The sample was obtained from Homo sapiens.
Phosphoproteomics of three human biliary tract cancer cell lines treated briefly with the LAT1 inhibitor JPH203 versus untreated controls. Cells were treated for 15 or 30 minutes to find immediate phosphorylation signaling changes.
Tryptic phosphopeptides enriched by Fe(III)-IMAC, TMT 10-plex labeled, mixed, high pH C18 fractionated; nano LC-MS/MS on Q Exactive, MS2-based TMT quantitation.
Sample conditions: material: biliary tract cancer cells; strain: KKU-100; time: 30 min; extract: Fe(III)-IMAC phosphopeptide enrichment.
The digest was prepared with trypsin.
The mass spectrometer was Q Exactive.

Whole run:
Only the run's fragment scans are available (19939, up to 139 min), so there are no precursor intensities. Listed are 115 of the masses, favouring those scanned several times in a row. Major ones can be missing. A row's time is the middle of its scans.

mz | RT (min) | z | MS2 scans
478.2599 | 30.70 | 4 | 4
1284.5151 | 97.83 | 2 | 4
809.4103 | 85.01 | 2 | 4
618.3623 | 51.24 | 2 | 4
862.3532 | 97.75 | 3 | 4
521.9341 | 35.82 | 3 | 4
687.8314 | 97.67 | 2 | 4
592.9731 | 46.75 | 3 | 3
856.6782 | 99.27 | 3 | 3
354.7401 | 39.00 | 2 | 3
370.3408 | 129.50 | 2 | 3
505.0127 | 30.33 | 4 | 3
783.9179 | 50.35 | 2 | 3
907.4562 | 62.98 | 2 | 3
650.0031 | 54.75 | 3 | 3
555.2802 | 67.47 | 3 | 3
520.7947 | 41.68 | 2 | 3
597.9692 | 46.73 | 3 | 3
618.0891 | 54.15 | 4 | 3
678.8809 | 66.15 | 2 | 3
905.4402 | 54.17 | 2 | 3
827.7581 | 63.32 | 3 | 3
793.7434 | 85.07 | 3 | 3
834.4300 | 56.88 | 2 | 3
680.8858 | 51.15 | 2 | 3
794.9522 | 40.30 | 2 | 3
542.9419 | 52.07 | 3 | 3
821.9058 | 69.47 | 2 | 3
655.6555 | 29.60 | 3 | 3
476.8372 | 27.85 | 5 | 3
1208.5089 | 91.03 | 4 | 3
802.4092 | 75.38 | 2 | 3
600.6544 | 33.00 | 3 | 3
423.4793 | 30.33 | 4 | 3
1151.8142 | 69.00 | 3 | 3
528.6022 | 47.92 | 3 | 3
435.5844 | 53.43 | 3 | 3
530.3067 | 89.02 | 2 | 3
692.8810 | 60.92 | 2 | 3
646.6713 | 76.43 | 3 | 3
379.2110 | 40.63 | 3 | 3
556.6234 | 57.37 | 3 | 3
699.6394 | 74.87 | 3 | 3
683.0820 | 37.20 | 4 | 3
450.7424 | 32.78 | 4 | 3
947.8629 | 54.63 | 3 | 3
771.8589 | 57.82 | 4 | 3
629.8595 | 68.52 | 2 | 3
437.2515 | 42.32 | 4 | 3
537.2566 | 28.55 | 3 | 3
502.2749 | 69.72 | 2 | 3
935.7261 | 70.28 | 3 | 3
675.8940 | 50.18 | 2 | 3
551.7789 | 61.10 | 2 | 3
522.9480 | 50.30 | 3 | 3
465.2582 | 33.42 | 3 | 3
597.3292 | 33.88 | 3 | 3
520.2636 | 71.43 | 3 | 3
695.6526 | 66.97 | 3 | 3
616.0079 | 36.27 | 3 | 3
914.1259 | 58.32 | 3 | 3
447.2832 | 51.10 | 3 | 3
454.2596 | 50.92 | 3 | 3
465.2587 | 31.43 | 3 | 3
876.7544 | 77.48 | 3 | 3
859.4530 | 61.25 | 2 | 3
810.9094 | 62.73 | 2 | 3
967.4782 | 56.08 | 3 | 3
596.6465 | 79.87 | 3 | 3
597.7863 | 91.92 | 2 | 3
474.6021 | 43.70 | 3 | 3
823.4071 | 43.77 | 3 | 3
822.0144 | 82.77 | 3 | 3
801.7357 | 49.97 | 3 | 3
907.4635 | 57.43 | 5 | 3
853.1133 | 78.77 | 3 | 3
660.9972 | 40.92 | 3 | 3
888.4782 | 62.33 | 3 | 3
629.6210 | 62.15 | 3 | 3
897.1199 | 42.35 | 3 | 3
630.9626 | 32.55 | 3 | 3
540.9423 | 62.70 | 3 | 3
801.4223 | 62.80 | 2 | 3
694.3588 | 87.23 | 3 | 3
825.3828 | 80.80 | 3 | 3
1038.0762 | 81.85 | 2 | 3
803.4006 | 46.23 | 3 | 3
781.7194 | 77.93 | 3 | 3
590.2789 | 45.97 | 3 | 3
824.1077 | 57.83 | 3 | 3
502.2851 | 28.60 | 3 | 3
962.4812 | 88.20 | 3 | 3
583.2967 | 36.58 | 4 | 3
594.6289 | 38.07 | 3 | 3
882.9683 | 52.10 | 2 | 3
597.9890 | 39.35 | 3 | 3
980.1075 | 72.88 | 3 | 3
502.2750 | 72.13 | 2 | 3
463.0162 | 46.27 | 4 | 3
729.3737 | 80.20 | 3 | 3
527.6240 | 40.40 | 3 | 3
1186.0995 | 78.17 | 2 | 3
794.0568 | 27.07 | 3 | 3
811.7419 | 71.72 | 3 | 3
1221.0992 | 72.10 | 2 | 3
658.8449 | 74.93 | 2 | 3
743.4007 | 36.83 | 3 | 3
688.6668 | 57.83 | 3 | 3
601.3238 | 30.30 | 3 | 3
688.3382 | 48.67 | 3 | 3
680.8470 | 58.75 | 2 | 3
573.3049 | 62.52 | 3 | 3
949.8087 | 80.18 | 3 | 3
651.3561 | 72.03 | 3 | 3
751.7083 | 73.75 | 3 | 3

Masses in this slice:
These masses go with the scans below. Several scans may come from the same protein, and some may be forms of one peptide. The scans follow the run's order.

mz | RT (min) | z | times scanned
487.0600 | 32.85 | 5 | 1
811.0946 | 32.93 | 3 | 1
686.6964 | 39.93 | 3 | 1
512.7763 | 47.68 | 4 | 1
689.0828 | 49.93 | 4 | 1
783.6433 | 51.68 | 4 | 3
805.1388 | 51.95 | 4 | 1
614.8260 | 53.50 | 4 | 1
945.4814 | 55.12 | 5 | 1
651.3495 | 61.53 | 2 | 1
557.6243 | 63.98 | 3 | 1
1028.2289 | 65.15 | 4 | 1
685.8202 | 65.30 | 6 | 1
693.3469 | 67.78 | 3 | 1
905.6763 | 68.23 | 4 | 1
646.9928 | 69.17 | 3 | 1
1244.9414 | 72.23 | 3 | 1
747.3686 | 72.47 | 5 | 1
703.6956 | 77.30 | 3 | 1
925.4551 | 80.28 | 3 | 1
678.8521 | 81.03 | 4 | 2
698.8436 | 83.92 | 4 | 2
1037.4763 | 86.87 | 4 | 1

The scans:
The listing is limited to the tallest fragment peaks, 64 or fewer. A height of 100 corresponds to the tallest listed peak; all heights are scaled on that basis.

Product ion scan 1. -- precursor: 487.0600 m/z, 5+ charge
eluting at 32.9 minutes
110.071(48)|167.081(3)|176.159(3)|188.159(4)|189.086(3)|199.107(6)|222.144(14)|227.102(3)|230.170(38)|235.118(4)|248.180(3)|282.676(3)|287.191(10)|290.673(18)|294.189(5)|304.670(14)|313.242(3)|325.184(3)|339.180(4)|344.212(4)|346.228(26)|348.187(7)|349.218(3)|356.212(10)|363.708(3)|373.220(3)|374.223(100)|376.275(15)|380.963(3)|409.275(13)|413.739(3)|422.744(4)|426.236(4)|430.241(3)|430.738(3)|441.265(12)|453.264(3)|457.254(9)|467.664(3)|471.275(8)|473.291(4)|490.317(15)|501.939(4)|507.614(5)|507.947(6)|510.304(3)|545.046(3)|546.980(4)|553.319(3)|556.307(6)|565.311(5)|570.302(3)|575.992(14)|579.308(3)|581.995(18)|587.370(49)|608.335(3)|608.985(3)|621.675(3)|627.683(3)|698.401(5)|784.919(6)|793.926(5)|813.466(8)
Fragment matches: y1 (376.275), y2 (490.317), y3 (587.370), y3++ (294.189), y5 (813.466), b1 (287.191), b2 (374.223), b3 (471.275), b4 (608.335), b4++ (304.670), b5++ (348.187), y2-NH3 (473.291), y4-H2O (698.401), b2-H2O (356.212), b3-H2O (453.264), b5-H2O++ (339.180), a2 (346.228), int(PE-CO) (199.107), int(PE) (227.102), int(PH) (235.118), immonium H (110.071), intact tag (230.170)
Rank 1: [+229.1629]-GSPHSEGGK[+229.1629]RS[+79.9663]PEPNK[+229.1629] - fair, 80%; [+229.1629]-GSPHS[+79.9663]EGGK[+229.1629]RSPEPNK[+229.1629] - speculative, 20%
Protein: Nuclear receptor corepressor 2 (NCOR2, Q9Y618)

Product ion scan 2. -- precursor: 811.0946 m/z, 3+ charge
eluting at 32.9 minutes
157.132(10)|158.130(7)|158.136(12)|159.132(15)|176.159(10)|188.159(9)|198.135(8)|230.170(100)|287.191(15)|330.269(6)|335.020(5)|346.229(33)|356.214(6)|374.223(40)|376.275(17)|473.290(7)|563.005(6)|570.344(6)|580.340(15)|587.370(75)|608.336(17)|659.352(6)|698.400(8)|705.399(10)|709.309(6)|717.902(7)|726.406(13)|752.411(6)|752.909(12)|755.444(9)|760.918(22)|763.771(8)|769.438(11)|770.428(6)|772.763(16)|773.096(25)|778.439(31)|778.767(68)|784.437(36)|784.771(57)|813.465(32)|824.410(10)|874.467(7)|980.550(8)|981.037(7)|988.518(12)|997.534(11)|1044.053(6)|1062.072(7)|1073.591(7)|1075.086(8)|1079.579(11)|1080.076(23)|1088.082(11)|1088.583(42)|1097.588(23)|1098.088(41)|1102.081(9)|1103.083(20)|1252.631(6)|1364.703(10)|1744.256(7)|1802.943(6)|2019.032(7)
Fragment matches: y1 (376.275), y3 (587.370), y5 (813.465), b1 (287.191), b2 (374.223), b4 (608.336), b6 (824.410), b10++ (726.406), y2-NH3 (473.290), y3-NH3 (570.344), y4-H2O (698.400), y10-H3PO4++ (755.444), b2-H2O (356.214), b11-H3PO4++ (760.918), a2 (346.229), a4 (580.340), precursor-H3PO4+++ (778.439), intact tag (230.170)
Rank 1: [+229.1629]-GSPHSEGGK[+229.1629]RS[+79.9663]PEPNK[+229.1629] - firm, 99%
Protein: Nuclear receptor corepressor 2 (NCOR2, Q9Y618)

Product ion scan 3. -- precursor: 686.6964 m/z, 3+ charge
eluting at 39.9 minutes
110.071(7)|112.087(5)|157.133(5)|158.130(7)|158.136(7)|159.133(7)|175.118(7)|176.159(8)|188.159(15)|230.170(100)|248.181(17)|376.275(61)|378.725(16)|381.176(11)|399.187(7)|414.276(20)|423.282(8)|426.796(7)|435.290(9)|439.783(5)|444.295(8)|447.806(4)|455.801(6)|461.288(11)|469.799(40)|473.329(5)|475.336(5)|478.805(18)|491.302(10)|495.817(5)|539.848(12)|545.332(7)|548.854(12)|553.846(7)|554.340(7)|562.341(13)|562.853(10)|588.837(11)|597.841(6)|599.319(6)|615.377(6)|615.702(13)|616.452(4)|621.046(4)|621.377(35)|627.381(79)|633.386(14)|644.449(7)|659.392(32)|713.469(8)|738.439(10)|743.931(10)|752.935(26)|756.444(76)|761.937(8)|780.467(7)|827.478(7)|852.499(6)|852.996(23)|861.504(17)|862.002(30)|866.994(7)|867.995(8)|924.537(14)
Fragment matches: y1 (376.275), y2 (491.302), y3 (562.341), y4 (659.392), y5 (756.444), y5++ (378.725), y6 (827.478), y7 (924.537), b2 (644.449), y5-H2O (738.439), b3-H3PO4 (713.469), b4-H3PO4++ (435.290), a2 (616.452), int(PPAD) (381.176), immonium R-NH3 (112.087), intact tag (230.170)
Rank 1: [+229.1629]-GK[+229.1629]S[+79.9663]RS[+79.9663]PAPPADK[+229.1629] - firm, 99%
Protein: Nuclear receptor corepressor 2 (NCOR2, Q9Y618)

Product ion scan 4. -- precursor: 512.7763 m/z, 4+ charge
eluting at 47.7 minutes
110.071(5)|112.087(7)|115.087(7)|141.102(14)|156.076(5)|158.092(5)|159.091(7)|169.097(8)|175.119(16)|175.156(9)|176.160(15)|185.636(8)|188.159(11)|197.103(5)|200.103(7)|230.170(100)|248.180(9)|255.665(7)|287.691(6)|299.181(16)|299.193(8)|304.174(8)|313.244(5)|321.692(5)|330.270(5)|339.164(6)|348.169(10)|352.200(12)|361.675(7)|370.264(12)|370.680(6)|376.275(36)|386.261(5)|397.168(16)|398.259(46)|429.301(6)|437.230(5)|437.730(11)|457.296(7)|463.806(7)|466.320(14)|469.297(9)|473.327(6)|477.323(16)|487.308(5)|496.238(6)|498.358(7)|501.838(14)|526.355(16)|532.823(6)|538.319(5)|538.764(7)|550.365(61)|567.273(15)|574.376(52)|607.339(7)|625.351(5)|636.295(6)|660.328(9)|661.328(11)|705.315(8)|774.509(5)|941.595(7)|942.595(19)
Fragment matches: y1 (376.275), y2 (477.323), y3 (574.376), y3++ (287.691), y4++ (466.320), y5++ (501.838), y6++ (550.365), b1 (397.168), b2 (496.238), b3 (567.273), b2-H3PO4 (398.259), b3-H3PO4 (469.297), b4-H3PO4 (636.295), int(PAK[+229.1629]) (526.355), intact tag (230.170)
Rank 1: [+229.1629]-S[+79.9663]VAS[+79.9663]SQPAK[+229.1629]PTK[+229.1629] - fair, 75%; [+229.1629]-S[+79.9663]VASS[+79.9663]QPAK[+229.1629]PTK[+229.1629] - speculative, 20%
Protein: Tight junction protein 1 (TJP1, Q07157)

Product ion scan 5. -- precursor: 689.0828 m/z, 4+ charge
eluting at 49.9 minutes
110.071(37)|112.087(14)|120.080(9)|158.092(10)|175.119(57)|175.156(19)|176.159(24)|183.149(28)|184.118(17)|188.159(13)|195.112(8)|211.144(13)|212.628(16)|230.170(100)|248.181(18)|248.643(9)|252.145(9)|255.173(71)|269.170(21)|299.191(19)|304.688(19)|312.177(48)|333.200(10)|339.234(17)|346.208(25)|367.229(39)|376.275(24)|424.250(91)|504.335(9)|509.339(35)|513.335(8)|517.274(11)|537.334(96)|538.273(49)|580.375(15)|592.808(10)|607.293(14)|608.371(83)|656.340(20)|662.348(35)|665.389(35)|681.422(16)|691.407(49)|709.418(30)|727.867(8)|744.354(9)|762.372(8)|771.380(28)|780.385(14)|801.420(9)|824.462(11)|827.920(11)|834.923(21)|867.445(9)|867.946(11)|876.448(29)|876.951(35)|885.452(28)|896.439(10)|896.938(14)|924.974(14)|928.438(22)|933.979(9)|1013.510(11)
Fragment matches: y1 (175.119), y2 (312.177), y4 (538.273), b1 (367.229), b1++ (184.118), b2 (424.250), b2++ (212.628), b3 (537.334), b3++ (269.170), b4 (608.371), b4++ (304.688), y1-NH3 (158.092), y5-H3PO4 (607.293), y6-H3PO4 (744.354), y8-H3PO4 (928.438), y14-H3PO4++ (780.385), y16-H3PO4++ (885.452), y17-H3PO4++ (933.979), b5-H3PO4 (691.407), b5-H2O (771.380), b5-H3PO4++ (346.208), a1 (339.234), a3 (509.339), a4 (580.375), int(PL-CO) (183.149), int(PP) (195.112), int(PL) (211.144), immonium H (110.071), immonium R-NH3 (112.087), intact tag (230.170)
Rank 1: [+229.1629]-HGLAT[+79.9663]PPLSSTLRSPSHS[+79.9663]PEHR - fair, 80%; [+229.1629]-HGLATPPLSSTLRS[+79.9663]PSHS[+79.9663]PEHR - speculative, 10%
Protein: Centrosomal protein of 135 kDa (CEP135, Q66GS9)

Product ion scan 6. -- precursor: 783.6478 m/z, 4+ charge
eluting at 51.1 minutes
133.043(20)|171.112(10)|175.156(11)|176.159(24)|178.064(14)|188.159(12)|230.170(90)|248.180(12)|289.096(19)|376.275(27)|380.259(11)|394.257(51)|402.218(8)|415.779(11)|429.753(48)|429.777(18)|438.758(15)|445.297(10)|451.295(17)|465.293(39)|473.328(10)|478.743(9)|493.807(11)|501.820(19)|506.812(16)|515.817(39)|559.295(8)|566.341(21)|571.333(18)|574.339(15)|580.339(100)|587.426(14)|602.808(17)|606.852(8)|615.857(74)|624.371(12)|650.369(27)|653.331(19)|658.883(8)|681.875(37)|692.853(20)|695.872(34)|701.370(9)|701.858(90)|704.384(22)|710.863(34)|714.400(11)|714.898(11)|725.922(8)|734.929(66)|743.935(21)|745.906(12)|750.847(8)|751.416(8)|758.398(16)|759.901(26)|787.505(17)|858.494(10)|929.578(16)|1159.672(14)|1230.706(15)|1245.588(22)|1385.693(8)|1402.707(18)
Fragment matches: y1 (376.275), y6++ (478.743), y12++ (750.847), b1 (587.426), b3 (787.505), b3++ (394.257), b4++ (429.777), b5 (929.578), b5++ (465.293), b6++ (515.817), b7 (1159.672), b7++ (580.339), b8 (1230.706), b8++ (615.857), b9++ (695.872), b10++ (759.901), y2-H3PO4 (445.297), y3-H3PO4 (574.339), y6-H3PO4 (858.494), y6-H3PO4++ (429.753), y9-H3PO4++ (559.295), y10-H3PO4++ (602.808), y11-H3PO4++ (653.331), y12-H3PO4 (1402.707), y12-H3PO4++ (701.858), y13-H3PO4++ (758.398), b6-H2O++ (506.812), b7-H2O++ (571.333), b8-H2O++ (606.852), int(C[+57.0215]Q) (289.096), immonium C(cam) (133.043), intact tag (230.170)
Rank 1: [+229.1629]-K[+229.1629]AEAATEAC[+57.0215]QLPTSSGDAGRES[+79.9663]K[+229.1629] - firm, 99%
Protein: DCN1-like protein 3 (DCUN1D3, Q8IWE4)

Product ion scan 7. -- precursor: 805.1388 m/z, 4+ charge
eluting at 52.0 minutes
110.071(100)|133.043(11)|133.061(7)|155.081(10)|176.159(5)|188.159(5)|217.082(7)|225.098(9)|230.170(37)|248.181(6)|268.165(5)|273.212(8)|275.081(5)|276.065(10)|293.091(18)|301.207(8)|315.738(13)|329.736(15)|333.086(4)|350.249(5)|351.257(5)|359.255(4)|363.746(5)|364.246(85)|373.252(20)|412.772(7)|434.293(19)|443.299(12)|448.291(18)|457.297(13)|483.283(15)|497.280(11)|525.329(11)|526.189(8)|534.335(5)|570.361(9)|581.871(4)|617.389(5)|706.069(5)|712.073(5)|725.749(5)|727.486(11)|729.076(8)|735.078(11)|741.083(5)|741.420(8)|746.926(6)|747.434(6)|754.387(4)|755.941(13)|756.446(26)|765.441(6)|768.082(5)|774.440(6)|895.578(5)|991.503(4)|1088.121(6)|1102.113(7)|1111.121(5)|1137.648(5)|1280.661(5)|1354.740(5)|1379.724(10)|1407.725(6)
Fragment matches: y1 (133.061), y2 (293.091), b1 (301.207), b2++ (329.736), b5++ (497.280), y2-H2O (275.081), y2-NH3 (276.065), b3-H3PO4 (727.486), b3-H3PO4++ (364.246), b4-H3PO4++ (412.772), b5-H3PO4 (895.578), b5-H3PO4++ (448.291), b7-H3PO4++ (525.329), b8-H3PO4++ (581.871), b9-H3PO4++ (617.389), b12-H3PO4++ (746.926), b19-H3PO4++ (1102.113), a1 (273.212), int(PG) (155.081), int(SE) (217.082), int(HS) (225.098), int(PGL) (268.165), int(GDC[+57.0215]) (333.086), immonium H (110.071), immonium C(cam) (133.043), intact tag (230.170), b12-H3PO4++ iso1 (747.434)
Rank 1: [+229.1629]-AK[+229.1629]S[+79.9663]PAPGLASGDRPPSVSSVHSEGDC[+57.0215]N - good, 90%
Protein: Nuclear receptor corepressor 2 (NCOR2, Q9Y618)

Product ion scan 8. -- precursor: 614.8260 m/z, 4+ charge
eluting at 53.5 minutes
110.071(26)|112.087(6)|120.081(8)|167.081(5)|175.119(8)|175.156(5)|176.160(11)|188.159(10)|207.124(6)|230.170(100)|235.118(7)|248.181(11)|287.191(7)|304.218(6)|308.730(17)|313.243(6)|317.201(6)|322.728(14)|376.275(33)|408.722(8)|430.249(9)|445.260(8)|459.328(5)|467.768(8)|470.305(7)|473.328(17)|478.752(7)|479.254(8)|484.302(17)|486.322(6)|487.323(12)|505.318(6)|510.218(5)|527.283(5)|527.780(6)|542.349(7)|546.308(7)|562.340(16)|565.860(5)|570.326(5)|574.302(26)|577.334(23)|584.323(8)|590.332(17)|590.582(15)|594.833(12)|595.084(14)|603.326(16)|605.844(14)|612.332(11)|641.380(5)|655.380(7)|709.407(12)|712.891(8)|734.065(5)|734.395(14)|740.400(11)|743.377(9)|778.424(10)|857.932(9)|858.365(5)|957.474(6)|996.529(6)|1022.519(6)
Fragment matches: y1 (376.275), y2 (505.318), y3 (562.340), y4 (709.407), b1 (287.191), b2++ (322.728), b5++ (484.302), b7++ (577.334), b8++ (605.844), b9++ (655.380), b10++ (712.891), y5-H3PO4 (778.424), y6-H3PO4++ (467.768), y9-H3PO4++ (603.326), y14-H3PO4++ (857.932), precursor-H3PO4++++ (590.332), int(PPEAD) (510.218), immonium R-NH3 (112.087), immonium F (120.081), intact tag (230.170), precursor-H3PO4++++ iso1 (590.582)
Rank 1: [+229.1629]-GK[+229.1629]PPEADGVDRS[+79.9663]FGEK[+229.1629] - firm, 99%
Protein: Tight junction protein 1 (TJP1, Q07157)

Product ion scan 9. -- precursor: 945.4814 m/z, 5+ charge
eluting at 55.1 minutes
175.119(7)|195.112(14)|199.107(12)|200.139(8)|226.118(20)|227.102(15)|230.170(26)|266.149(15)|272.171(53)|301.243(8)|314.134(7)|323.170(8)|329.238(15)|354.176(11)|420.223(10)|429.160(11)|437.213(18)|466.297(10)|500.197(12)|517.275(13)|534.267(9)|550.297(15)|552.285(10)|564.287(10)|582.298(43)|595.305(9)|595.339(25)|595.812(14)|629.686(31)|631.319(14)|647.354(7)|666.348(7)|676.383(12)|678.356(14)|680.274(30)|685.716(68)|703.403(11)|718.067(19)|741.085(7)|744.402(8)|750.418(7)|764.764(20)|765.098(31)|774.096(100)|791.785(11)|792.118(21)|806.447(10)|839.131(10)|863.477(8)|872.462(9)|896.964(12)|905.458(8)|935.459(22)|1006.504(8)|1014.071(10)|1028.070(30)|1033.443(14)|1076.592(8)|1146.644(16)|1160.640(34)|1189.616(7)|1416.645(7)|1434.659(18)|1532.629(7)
Fragment matches: y1 (175.119), y2 (272.171), y6 (680.274), y9 (1033.443), y14 (1532.629), b1 (329.238), b2 (466.297), b3 (595.339), b8 (1189.616), b8++ (595.305), b10++ (666.348), b13+++ (629.686), b15++ (1028.070), b15+++ (685.716), b16++ (1076.592), b16+++ (718.067), b17+++ (750.418), b18++ (1160.640), b18+++ (774.096), b19+++ (806.447), y6-H3PO4 (582.298), y9-H3PO4 (935.459), y10-H3PO4 (1006.504), y14-H3PO4 (1434.659), a1 (301.243), int(PP) (195.112), int(PT) (199.107), int(PQ) (226.118), int(EP) (227.102), int(PAP) (266.149), int(PES) (314.134), int(PPQ) (323.170), int(PQQ) (354.176), int(PPPQ) (420.223), int(PESD) (429.160), int(PPQN) (437.213), int(PESDA) (500.197), int(PPPPQ) (517.275), int(PPPQN) (534.267), int(PPQNL) (550.297), int(PPPPQN) (631.319), int(PPPQNL) (647.354), int(PPQNLQ) (678.356), intact tag (230.170)
Rank 1: [+229.1629]-VHEPPREDAAPTK[+229.1629]PAPPAPPPPQNLQPESDAPQQPGSS[+79.9663]PR - fair, 80%; [+229.1629]-VHEPPREDAAPTK[+229.1629]PAPPAPPPPQNLQPESDAPQQPGS[+79.9663]SPR - speculative, 5%
Protein: Nuclear receptor corepressor 2 (NCOR2, Q9Y618)

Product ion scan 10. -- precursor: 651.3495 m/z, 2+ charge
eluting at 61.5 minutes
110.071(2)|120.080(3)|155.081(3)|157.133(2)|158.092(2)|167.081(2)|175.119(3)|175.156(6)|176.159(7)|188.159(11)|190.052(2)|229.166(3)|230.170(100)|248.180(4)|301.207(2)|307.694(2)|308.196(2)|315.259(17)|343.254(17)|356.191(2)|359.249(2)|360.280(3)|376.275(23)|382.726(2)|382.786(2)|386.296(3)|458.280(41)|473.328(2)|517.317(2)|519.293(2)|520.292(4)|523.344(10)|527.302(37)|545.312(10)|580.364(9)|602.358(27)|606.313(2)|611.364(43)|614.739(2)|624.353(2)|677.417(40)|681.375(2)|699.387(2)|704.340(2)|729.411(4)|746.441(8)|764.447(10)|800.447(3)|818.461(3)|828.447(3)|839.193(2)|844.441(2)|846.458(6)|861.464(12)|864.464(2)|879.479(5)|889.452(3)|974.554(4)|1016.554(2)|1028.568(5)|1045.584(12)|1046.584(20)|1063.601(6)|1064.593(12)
Fragment matches: y1 (376.275), y2 (523.344), y3 (580.364), y4 (677.417), b1 (343.254), b2 (458.280), y1-NH3 (359.249), y5-H3PO4 (746.441), y6-H3PO4 (861.464), b3-H3PO4 (527.302), b4-H3PO4 (624.353), b5-H3PO4 (681.375), b6-H3PO4 (828.447), a1 (315.259), precursor-H3PO4++ (602.358), int(PG) (155.081), immonium F (120.080), intact tag (230.170)
Rank 1: [+229.1629]-IDS[+79.9663]PGFK[+229.1629] - firm, 99%
Protein: Tight junction protein 1 (TJP1, Q07157)

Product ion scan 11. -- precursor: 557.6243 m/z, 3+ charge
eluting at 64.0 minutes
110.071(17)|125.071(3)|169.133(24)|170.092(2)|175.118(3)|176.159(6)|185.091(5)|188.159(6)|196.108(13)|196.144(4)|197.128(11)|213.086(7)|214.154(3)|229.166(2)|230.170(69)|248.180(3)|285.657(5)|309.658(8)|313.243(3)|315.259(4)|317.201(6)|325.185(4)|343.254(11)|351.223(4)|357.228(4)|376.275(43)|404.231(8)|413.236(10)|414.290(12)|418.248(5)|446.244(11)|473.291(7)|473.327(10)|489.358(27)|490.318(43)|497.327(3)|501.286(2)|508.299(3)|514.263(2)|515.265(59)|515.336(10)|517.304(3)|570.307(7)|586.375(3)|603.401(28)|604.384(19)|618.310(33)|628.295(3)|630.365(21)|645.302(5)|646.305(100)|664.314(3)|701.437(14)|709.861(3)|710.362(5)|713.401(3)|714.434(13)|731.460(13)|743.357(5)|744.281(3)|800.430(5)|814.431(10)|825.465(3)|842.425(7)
Fragment matches: y1 (376.275), y2 (490.318), y3 (603.401), y4 (731.460), b1 (317.201), b2 (446.244), b4 (744.281), y2-NH3 (473.291), y3-NH3 (586.375), y4-NH3 (714.434), b3-H3PO4 (515.265), b4-H3PO4 (646.305), b5-H3PO4 (743.357), b6-H3PO4 (842.425), a2 (418.248), int(PV-CO) (169.133), int(PV) (197.128), int(PVQ) (325.185), intact tag (230.170)
Rank 1: [+229.1629]-SES[+79.9663]MPVQLNK[+229.1629] - firm, 99%
Protein: TBC1 domain family member 5 (TBC1D5, Q92609)

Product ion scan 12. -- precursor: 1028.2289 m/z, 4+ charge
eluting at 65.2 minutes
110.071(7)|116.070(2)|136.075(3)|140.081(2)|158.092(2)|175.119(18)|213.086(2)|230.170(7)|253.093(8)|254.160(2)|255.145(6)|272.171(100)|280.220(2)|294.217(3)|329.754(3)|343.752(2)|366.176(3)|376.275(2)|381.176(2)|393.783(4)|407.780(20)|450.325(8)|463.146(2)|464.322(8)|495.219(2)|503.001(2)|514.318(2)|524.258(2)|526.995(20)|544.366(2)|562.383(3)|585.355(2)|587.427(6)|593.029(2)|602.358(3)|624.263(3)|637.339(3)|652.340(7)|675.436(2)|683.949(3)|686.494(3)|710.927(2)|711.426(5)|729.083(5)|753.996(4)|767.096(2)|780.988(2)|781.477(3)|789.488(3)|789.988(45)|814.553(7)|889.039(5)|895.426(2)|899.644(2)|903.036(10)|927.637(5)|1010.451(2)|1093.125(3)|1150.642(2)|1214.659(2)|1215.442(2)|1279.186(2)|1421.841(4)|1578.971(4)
Fragment matches: y1 (175.119), y2 (272.171), y4 (524.258), y5 (637.339), y7 (895.426), y8 (1010.451), b1 (587.427), b1++ (294.217), b2 (686.494), b2++ (343.752), b3 (814.553), b3++ (407.780), b4 (927.637), b4++ (464.322), b6++ (562.383), b8++ (683.949), b10 (1578.971), b10++ (789.988), b10+++ (526.995), b12++ (903.036), b12+++ (602.358), y1-NH3 (158.092), y2-H2O (254.160), y2-NH3 (255.145), b8-NH3++ (675.436), b10-H2O++ (780.988), b10-NH3++ (781.477), b16-H3PO4++ (1093.125), b18-H3PO4++ (1214.659), b19-H3PO4++ (1279.186), a4 (899.644), int(PD) (213.086), int(HD) (253.093), int(IHD) (366.176), int(EIHD) (495.219), int(PVSRPD) (652.340), immonium H (110.071), immonium Y (136.075), intact tag (230.170)
Rank 1: [+229.1629]-K[+229.1629]VQIPVSRPDPEPVS[+79.9663]DNEEDSY[+79.9663]DEEIHDPR - tentative, 60%; [+229.1629]-K[+229.1629]VQIPVSRPDPEPVS[+79.9663]DNEEDS[+79.9663]YDEEIHDPR - tentative, 40%
Protein: Tight junction protein 1 (TJP1, Q07157)

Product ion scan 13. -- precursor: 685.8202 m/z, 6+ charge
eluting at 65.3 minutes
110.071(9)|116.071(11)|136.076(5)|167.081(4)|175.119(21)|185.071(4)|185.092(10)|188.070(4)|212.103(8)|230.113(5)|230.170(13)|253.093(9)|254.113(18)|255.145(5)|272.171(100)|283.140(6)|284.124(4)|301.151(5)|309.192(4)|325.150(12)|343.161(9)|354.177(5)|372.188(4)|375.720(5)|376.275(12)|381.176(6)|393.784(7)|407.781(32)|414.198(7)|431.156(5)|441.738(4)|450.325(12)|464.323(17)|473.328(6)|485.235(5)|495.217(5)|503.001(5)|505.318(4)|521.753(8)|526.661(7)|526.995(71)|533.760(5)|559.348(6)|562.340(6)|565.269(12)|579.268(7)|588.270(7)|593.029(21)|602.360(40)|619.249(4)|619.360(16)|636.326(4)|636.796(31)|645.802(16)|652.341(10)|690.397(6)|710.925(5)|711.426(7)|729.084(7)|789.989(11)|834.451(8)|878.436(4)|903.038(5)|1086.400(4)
Fragment matches: y1 (175.119), y2 (272.171), b3++ (407.781), b4++ (464.323), b10++ (789.989), b10+++ (526.995), b11+++ (559.348), b12++ (903.038), b12+++ (602.360), y2-NH3 (255.145), int(HD) (253.093), int(EIHD) (495.217), int(PVSRPD) (652.341), immonium H (110.071), immonium Y (136.076), intact tag (230.170)
Rank 1: [+229.1629]-K[+229.1629]VQIPVSRPDPEPVS[+79.9663]DNEEDSY[+79.9663]DEEIHDPR - speculative, 30%; [+229.1629]-K[+229.1629]VQIPVSRPDPEPVSDNEEDS[+79.9663]Y[+79.9663]DEEIHDPR - speculative, 20%; [+229.1629]-K[+229.1629]VQIPVSRPDPEPVS[+79.9663]DNEEDS[+79.9663]YDEEIHDPR - speculative, 10%
Protein: Tight junction protein 1 (TJP1, Q07157), if the peptide is right

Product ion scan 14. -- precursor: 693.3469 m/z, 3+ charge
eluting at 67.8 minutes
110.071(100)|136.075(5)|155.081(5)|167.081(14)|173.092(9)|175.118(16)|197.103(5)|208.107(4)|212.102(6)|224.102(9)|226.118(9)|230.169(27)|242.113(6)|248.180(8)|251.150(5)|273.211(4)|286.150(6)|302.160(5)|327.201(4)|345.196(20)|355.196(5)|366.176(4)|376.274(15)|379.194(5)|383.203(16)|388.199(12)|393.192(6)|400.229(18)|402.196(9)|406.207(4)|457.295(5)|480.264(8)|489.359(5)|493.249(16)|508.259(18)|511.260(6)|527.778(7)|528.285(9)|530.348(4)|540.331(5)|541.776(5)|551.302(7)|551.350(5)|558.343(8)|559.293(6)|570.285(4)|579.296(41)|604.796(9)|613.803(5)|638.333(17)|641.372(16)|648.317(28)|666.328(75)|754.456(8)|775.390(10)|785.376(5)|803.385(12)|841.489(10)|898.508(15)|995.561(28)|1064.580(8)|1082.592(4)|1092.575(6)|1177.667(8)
Fragment matches: y1 (175.118), y3 (400.229), y4 (528.285), y5 (641.372), y6 (754.456), y7 (841.489), y8 (898.508), y9 (995.561), b1 (345.196), b2 (508.259), b3 (579.296), b4 (666.328), b5 (803.385), b5++ (402.196), y2-NH3 (286.150), y3-NH3 (383.203), y4-NH3 (511.260), y10-H3PO4 (1064.580), y11-H3PO4 (1177.667), b4-H2O (648.317), b5-H2O (785.376), b5-H2O++ (393.192), b7-H3PO4++ (493.249), b8-H3PO4++ (541.776), b9-H3PO4++ (570.285), b10-H3PO4++ (613.803), a2 (480.264), a3 (551.302), a4 (638.333), a5 (775.390), int(PG) (155.081), int(PGS-H2O) (224.102), int(QP) (226.118), int(PGS) (242.113), int(HL) (251.150), int(PGSI) (355.196), immonium H (110.071), immonium Y (136.075), intact tag (230.169)
Rank 1: [+229.1629]-DYASHLS[+79.9663]PGSIIQPQR - firm, 99%
Protein: Nuclear receptor corepressor 2 (NCOR2, Q9Y618)

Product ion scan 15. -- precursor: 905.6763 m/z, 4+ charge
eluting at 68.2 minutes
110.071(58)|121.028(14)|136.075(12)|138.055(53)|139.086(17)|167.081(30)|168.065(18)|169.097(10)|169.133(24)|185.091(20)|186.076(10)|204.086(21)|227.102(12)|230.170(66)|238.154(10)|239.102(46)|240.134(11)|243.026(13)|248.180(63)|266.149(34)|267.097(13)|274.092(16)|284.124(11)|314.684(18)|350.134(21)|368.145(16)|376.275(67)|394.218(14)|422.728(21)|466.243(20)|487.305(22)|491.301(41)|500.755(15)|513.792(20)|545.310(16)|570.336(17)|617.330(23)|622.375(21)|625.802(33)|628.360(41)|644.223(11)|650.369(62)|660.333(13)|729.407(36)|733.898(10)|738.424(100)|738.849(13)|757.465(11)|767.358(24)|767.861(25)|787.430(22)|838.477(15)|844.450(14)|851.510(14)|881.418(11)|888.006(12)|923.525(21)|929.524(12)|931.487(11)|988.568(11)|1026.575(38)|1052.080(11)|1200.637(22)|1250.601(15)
Fragment matches: y1 (376.275), y2 (491.301), y3 (628.360), y3++ (314.684), y4 (729.407), y6 (929.524), y7 (1026.575), y7++ (513.792), y9 (1200.637), b3 (487.305), b4 (650.369), b5 (787.430), b5++ (394.218), b6 (844.450), b6++ (422.728), b7 (931.487), b7++ (466.243), b8-H3PO4++ (500.755), b10-H3PO4 (1250.601), b10-H3PO4++ (625.802), b12-H3PO4++ (738.849), b13-H3PO4++ (767.358), b15-H3PO4++ (881.418), a4 (622.375), int(SP-H2O) (167.081), int(SP) (185.091), int(PE) (227.102), int(PEG) (284.124), immonium H (110.071), immonium Y (136.075), intact tag (230.170), b13-H3PO4++ iso1 (767.861)
Rank 1: [+229.1629]-SLGYHGSS[+79.9663]YSPEGVEPVS[+79.9663]PVSSPSLTHDK[+229.1629] selected as M+1 - fair, 65%; [+229.1629]-SLGYHGSSYS[+79.9663]PEGVEPVS[+79.9663]PVSSPSLTHDK[+229.1629] selected as M+1 - speculative, 25%
Protein: Nuclear receptor corepressor 2 (NCOR2, Q9Y618)

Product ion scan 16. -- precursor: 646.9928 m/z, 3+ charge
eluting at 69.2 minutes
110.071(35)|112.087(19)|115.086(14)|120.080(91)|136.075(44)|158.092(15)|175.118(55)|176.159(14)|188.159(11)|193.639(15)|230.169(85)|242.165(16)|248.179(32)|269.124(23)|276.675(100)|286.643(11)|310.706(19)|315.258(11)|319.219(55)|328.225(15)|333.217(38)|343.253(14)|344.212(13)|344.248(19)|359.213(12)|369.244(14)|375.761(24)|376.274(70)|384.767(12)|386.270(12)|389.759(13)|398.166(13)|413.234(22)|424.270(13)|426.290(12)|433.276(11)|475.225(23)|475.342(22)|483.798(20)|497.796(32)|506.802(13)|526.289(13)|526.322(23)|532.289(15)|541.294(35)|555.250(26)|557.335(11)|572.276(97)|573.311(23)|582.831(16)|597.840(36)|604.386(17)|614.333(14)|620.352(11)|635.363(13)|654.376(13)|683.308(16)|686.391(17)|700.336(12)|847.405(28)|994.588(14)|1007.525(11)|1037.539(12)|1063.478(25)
Fragment matches: y1 (175.118), y4 (475.225), y5 (572.276), y5++ (286.643), y6 (700.336), y7 (847.405), y9 (1063.478), b1 (386.270), b1++ (193.639), b2++ (242.165), y1-NH3 (158.092), y5-NH3 (555.250), y6-NH3 (683.308), b3-H3PO4++ (276.675), b4-H3PO4++ (333.217), b5-H3PO4++ (389.759), b6-H3PO4++ (433.276), b7-H3PO4 (994.588), b7-H3PO4++ (497.796), b9-H3PO4++ (635.363), precursor-H3PO4+++ (614.333), int(PGN) (269.124), int(PGNE) (398.166), immonium R-NH3 (112.087), immonium F (120.080), intact tag (230.169)
Rank 1: [+229.1629]-RPS[+79.9663]LLSEFQPGNER - firm, 99%
Protein: Nuclear receptor corepressor 2 (NCOR2, Q9Y618)

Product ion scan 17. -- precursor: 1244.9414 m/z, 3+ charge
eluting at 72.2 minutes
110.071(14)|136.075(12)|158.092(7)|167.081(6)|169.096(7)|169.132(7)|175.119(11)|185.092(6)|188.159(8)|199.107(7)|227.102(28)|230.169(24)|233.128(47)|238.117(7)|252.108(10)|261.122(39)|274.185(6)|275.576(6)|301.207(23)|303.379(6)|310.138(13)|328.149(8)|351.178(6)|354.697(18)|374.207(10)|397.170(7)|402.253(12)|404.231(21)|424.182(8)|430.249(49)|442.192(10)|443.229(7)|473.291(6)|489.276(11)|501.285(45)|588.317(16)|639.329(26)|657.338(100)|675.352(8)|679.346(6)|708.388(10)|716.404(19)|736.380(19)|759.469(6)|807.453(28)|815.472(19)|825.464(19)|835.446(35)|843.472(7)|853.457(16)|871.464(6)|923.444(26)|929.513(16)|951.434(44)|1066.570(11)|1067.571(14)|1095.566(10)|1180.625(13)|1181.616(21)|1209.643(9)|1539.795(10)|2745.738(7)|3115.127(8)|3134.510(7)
Fragment matches: y1 (175.119), y2 (274.185), y4 (489.276), y6 (716.404), y7 (815.472), y8 (929.513), y9 (1066.570), y10 (1180.625), b1 (301.207), b2 (430.249), b3 (501.285), b4 (588.317), b7 (951.434), y1-NH3 (158.092), b5-H3PO4 (657.338), b7-H3PO4 (853.457), b13-H3PO4 (1539.795), a2 (402.253), a3 (473.291), a7 (923.444), int(SP-H2O) (167.081), int(PA) (169.096), int(SP) (185.092), int(PE-CO) (199.107), int(PE) (227.102), int(PY-CO) (233.128), int(NH) (252.108), int(PY) (261.122), int(PET-H2O) (310.138), int(PET) (328.149), int(VNH) (351.178), int(PYL) (374.207), int(PETN) (442.192), immonium H (110.071), immonium Y (136.075), intact tag (230.169), y9 iso1 (1067.571)
Rank 1: [+229.1629]-AEASS[+79.9663]PVPYLSPETNPASSTSAVNHNVNLTNVR - good, 90%
Protein: Tight junction protein 1 (TJP1, Q07157)

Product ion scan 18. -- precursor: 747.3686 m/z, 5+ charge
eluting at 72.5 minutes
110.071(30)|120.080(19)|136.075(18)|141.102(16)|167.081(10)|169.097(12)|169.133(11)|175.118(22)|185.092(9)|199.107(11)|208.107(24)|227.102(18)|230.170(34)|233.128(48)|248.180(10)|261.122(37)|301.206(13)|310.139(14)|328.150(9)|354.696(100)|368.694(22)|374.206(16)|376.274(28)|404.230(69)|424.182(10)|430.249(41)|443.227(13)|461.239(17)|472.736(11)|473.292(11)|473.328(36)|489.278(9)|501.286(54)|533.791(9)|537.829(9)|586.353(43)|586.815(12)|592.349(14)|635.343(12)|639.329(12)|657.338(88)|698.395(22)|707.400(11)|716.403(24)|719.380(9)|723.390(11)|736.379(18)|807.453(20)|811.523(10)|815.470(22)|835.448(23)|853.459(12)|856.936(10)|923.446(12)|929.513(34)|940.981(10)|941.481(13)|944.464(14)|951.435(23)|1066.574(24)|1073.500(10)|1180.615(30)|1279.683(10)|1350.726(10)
The same neutral mass as scan 17, in a different charge state and at about the same time. Recurring here: scan 17's b7, y1, y4, y6, y7, y8, y9 and y10.
Fragment matches: y1 (175.118), y4 (489.278), y6 (716.403), y7 (815.470), y8 (929.513), y9 (1066.574), y9++ (533.791), y10 (1180.615), y11 (1279.683), y12 (1350.726), y13++ (719.380), y16++ (856.936), y18++ (940.981), b1 (301.206), b2 (430.249), b3 (501.286), b7 (951.435), y6-H2O (698.395), b5-H3PO4 (657.338), b7-H3PO4 (853.459), a3 (473.292), a7 (923.446), int(PET-H2O) (310.139), int(PET) (328.150), int(PYL) (374.206), int(PYLS) (461.239), immonium H (110.071), immonium Y (136.075), intact tag (230.170), y18++ iso1 (941.481)
Rank 1: [+229.1629]-AEASS[+79.9663]PVPYLSPETNPASSTSAVNHNVNLTNVR - fair, 75%; [+229.1629]-AEAS[+79.9663]SPVPYLSPETNPASSTSAVNHNVNLTNVR - speculative, 20%
Protein: Tight junction protein 1 (TJP1, Q07157)

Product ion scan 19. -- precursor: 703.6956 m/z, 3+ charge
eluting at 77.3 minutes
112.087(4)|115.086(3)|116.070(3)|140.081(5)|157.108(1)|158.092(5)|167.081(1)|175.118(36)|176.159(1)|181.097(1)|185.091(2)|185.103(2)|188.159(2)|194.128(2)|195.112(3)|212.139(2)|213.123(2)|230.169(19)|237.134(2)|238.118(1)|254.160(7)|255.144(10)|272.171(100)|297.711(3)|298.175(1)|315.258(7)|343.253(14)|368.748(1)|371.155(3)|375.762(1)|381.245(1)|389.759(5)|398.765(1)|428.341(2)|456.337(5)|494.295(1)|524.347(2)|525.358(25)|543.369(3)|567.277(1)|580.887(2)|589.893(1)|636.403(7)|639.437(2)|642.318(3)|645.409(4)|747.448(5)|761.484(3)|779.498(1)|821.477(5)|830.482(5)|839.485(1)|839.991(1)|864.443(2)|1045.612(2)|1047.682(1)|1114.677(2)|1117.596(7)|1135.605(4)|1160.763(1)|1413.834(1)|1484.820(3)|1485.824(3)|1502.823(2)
Fragment matches: y1 (175.118), y2 (272.171), y6 (642.318), b1 (343.253), b2 (456.337), y1-H2O (157.108), y1-NH3 (158.092), y2-H2O (254.160), y2-NH3 (255.144), y11-H3PO4 (1135.605), b3-H3PO4 (525.358), b5-H3PO4++ (389.759), a1 (315.258), a2 (428.341), int(PS-H2O) (167.081), int(PS) (185.091), int(PSL) (298.175), int(PTGD) (371.155), immonium R-NH3 (112.087), intact tag (230.169)
Rank 1: [+229.1629]-LLS[+79.9663]PRPSLLT[+79.9663]PTGDPR - tentative, 55%; [+229.1629]-LLS[+79.9663]PRPS[+79.9663]LLTPTGDPR - speculative, 10%; [+229.1629]-LLSPRPS[+79.9663]LLT[+79.9663]PTGDPR - speculative, 10%; [+229.1629]-LLSPRPSLLT[+79.9663]PT[+79.9663]GDPR - speculative, 5%
Protein: Nuclear receptor corepressor 2 (NCOR2, Q9Y618), if the peptide is right

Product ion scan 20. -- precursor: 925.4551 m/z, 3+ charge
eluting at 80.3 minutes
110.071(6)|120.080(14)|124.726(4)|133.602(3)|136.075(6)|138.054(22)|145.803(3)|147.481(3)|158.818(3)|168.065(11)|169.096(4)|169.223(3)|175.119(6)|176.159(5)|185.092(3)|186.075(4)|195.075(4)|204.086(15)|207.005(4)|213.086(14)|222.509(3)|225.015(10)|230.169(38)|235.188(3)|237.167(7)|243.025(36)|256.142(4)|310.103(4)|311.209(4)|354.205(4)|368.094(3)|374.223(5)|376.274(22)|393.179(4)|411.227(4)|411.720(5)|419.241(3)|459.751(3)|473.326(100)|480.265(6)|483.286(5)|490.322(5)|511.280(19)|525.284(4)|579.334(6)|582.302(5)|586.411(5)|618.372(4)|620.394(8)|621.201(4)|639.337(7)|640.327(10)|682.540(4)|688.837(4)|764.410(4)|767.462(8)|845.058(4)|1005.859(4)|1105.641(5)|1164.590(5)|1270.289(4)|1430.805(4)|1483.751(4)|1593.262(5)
Fragment matches: y1 (376.274), y2 (473.326), y2++ (237.167), y3 (620.394), y4 (767.462), b2 (374.223), b3 (511.280), b3++ (256.142), b4 (639.337), b6-H3PO4++ (411.227), b8-H3PO4++ (525.284), b9-H3PO4++ (582.302), a3 (483.286), int(PD-CO) (185.092), int(PD) (213.086), immonium H (110.071), immonium F (120.080), immonium Y (136.075), intact tag (230.169)
Rank 1: [+229.1629]-GSHQIS[+79.9663]LDNPDYQQDFFPK[+229.1629] - good, 85%
Protein: Epidermal growth factor receptor (EGFR, P00533)

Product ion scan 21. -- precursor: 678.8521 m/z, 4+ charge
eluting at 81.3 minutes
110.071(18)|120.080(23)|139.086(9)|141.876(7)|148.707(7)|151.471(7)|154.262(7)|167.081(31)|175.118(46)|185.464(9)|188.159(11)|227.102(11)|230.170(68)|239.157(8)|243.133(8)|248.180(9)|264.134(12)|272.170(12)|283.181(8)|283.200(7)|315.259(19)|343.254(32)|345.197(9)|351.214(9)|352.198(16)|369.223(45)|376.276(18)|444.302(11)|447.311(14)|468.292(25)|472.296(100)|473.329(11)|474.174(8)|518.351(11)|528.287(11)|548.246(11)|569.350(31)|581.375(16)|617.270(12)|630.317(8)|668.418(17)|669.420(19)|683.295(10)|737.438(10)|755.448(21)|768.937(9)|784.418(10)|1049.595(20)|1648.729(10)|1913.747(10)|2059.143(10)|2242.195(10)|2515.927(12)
Fragment matches: y1 (175.118), y2 (272.170), y3 (369.223), y4 (468.292), y5 (581.375), y9 (1049.595), b1 (343.254), b2 (472.296), b3 (569.350), b4 (668.418), b5 (755.448), y3-H2O (351.214), y3-NH3 (352.198), b5-H2O (737.438), a1 (315.259), a2 (444.302), int(EP) (227.102), int(EL) (243.133), int(PPHTD) (548.246), immonium H (110.071), intact tag (230.170)
Rank 1: [+229.1629]-LEPVSPPS[+79.9663]PPHTDPELELVPPR - fair, 75%; [+229.1629]-LEPVSPPSPPHT[+79.9663]DPELELVPPR - speculative, 20%
Protein: Nuclear receptor corepressor 2 (NCOR2, Q9Y618)

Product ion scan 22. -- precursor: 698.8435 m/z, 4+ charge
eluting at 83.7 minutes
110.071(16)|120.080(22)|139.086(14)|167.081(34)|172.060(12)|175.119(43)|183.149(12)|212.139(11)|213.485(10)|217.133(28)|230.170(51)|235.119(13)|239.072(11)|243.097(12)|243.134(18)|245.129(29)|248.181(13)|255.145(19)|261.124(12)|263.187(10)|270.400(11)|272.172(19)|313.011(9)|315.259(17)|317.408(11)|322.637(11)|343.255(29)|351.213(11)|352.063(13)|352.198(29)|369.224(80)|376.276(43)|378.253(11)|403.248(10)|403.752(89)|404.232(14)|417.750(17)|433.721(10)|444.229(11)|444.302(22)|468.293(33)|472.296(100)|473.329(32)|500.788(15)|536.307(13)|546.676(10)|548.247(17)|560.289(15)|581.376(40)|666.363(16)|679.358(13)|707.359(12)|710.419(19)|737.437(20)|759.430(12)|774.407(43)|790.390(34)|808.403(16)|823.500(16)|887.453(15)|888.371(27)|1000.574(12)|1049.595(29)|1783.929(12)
Fragment matches: y1 (175.119), y2 (272.172), y3 (369.224), y4 (468.293), y5 (581.376), y6 (710.419), y7 (823.500), y9 (1049.595), b1 (343.255), b2 (472.296), y2-NH3 (255.145), y3-H2O (351.213), y3-NH3 (352.198), y7-H2O++ (403.248), b5-H3PO4 (737.437), a1 (315.259), a2 (444.302), int(PPHTD) (548.247), immonium H (110.071), intact tag (230.170)
Rank 1: [+229.1629]-LEPVS[+79.9663]PPS[+79.9663]PPHTDPELELVPPR - fair, 70%; [+229.1629]-LEPVS[+79.9663]PPSPPHT[+79.9663]DPELELVPPR - speculative, 25%
Protein: Nuclear receptor corepressor 2 (NCOR2, Q9Y618)

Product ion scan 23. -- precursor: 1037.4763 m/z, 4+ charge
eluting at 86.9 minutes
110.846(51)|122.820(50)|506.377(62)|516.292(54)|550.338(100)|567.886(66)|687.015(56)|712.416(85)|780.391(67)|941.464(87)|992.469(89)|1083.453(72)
Fragment matches: y3 (550.338), y5 (780.391), y7 (992.469), b3 (516.292), b5 (712.416), b7-H3PO4 (941.464)
Rank 1: [+229.1629]-SQAPVC[+57.0215]S[+79.9663]PLVFSDPLMGPASASSSNPSSSPDDDSSK[+229.1629] - tentative, 45%; [+229.1629]-SQAPVC[+57.0215]SPLVFSDPLMGPASASSSNPSSS[+79.9663]PDDDSSK[+229.1629] - speculative, 5%
Protein: TBC1 domain family member 5 (TBC1D5, Q92609), if the peptide is right

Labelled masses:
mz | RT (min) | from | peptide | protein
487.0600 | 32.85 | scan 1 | [+229.1629]-GSPHSEGGK[+229.1629]RS[+79.9663]PEPNK[+229.1629] (site uncertain) | NCOR2
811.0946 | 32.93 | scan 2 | [+229.1629]-GSPHSEGGK[+229.1629]RS[+79.9663]PEPNK[+229.1629] | NCOR2
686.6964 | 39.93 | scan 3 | [+229.1629]-GK[+229.1629]S[+79.9663]RS[+79.9663]PAPPADK[+229.1629] | NCOR2
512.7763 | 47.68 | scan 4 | [+229.1629]-S[+79.9663]VAS[+79.9663]SQPAK[+229.1629]PTK[+229.1629] (site uncertain) | TJP1
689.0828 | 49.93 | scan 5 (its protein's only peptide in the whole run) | [+229.1629]-HGLAT[+79.9663]PPLSSTLRSPSHS[+79.9663]PEHR (site uncertain) | CEP135 (rests on one peptide)
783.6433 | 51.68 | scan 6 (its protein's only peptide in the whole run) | [+229.1629]-K[+229.1629]AEAATEAC[+57.0215]QLPTSSGDAGRES[+79.9663]K[+229.1629] | DCUN1D3 (rests on one peptide)
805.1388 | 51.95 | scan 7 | [+229.1629]-AK[+229.1629]S[+79.9663]PAPGLASGDRPPSVSSVHSEGDC[+57.0215]N | NCOR2
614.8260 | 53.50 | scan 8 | [+229.1629]-GK[+229.1629]PPEADGVDRS[+79.9663]FGEK[+229.1629] | TJP1
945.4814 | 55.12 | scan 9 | [+229.1629]-VHEPPREDAAPTK[+229.1629]PAPPAPPPPQNLQPESDAPQQPGSS[+79.9663]PR (site uncertain) | NCOR2
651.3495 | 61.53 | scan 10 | [+229.1629]-IDS[+79.9663]PGFK[+229.1629] | TJP1
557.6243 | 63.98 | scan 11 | [+229.1629]-SES[+79.9663]MPVQLNK[+229.1629] | TBC1D5
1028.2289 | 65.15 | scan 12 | [+229.1629]-K[+229.1629]VQIPVSRPDPEPVS[+79.9663]DNEEDSY[+79.9663]DEEIHDPR (site uncertain) | TJP1
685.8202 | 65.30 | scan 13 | [+229.1629]-K[+229.1629]VQIPVSRPDPEPVS[+79.9663]DNEEDSY[+79.9663]DEEIHDPR (only a guess) | TJP1, if the peptide is right
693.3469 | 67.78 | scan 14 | [+229.1629]-DYASHLS[+79.9663]PGSIIQPQR | NCOR2
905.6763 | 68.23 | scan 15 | [+229.1629]-SLGYHGSS[+79.9663]YSPEGVEPVS[+79.9663]PVSSPSLTHDK[+229.1629] selected as M+1 (site uncertain) | NCOR2
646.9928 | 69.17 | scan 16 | [+229.1629]-RPS[+79.9663]LLSEFQPGNER | NCOR2
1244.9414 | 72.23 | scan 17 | [+229.1629]-AEASS[+79.9663]PVPYLSPETNPASSTSAVNHNVNLTNVR | TJP1
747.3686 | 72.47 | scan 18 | [+229.1629]-AEASS[+79.9663]PVPYLSPETNPASSTSAVNHNVNLTNVR (site uncertain) | TJP1
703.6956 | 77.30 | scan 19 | [+229.1629]-LLS[+79.9663]PRPSLLT[+79.9663]PTGDPR (uncertain) | NCOR2, if the peptide is right
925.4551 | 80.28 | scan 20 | [+229.1629]-GSHQIS[+79.9663]LDNPDYQQDFFPK[+229.1629] | EGFR
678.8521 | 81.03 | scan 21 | [+229.1629]-LEPVSPPS[+79.9663]PPHTDPELELVPPR (site uncertain) | NCOR2
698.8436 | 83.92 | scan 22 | [+229.1629]-LEPVS[+79.9663]PPS[+79.9663]PPHTDPELELVPPR (site uncertain) | NCOR2
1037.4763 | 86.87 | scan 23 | [+229.1629]-SQAPVC[+57.0215]S[+79.9663]PLVFSDPLMGPASASSSNPSSSPDDDSSK[+229.1629] (only a guess) | TBC1D5, if the peptide is right

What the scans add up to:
- Scans 1, 2, 3, 7, 9, 14, 15, 16, 21 and 22: 8 peptides of Nuclear receptor corepressor 2 (NCOR2, Q9Y618). These scans cover residues 48-63, 65-78, 145-166, 981-1032, 2037-2065, 2193-2208 and 2411-2437 of its 2514 residues. Scan 19 may belong here too.
- Scans 4, 8, 10, 12, 17 and 18: 5 peptides of Tight junction protein 1 (TJP1, Q07157). These scans cover residues 111-140, 175-186, 910-916, 923-955 and 1402-1417 of its 1748 residues. Scan 13 may belong here too.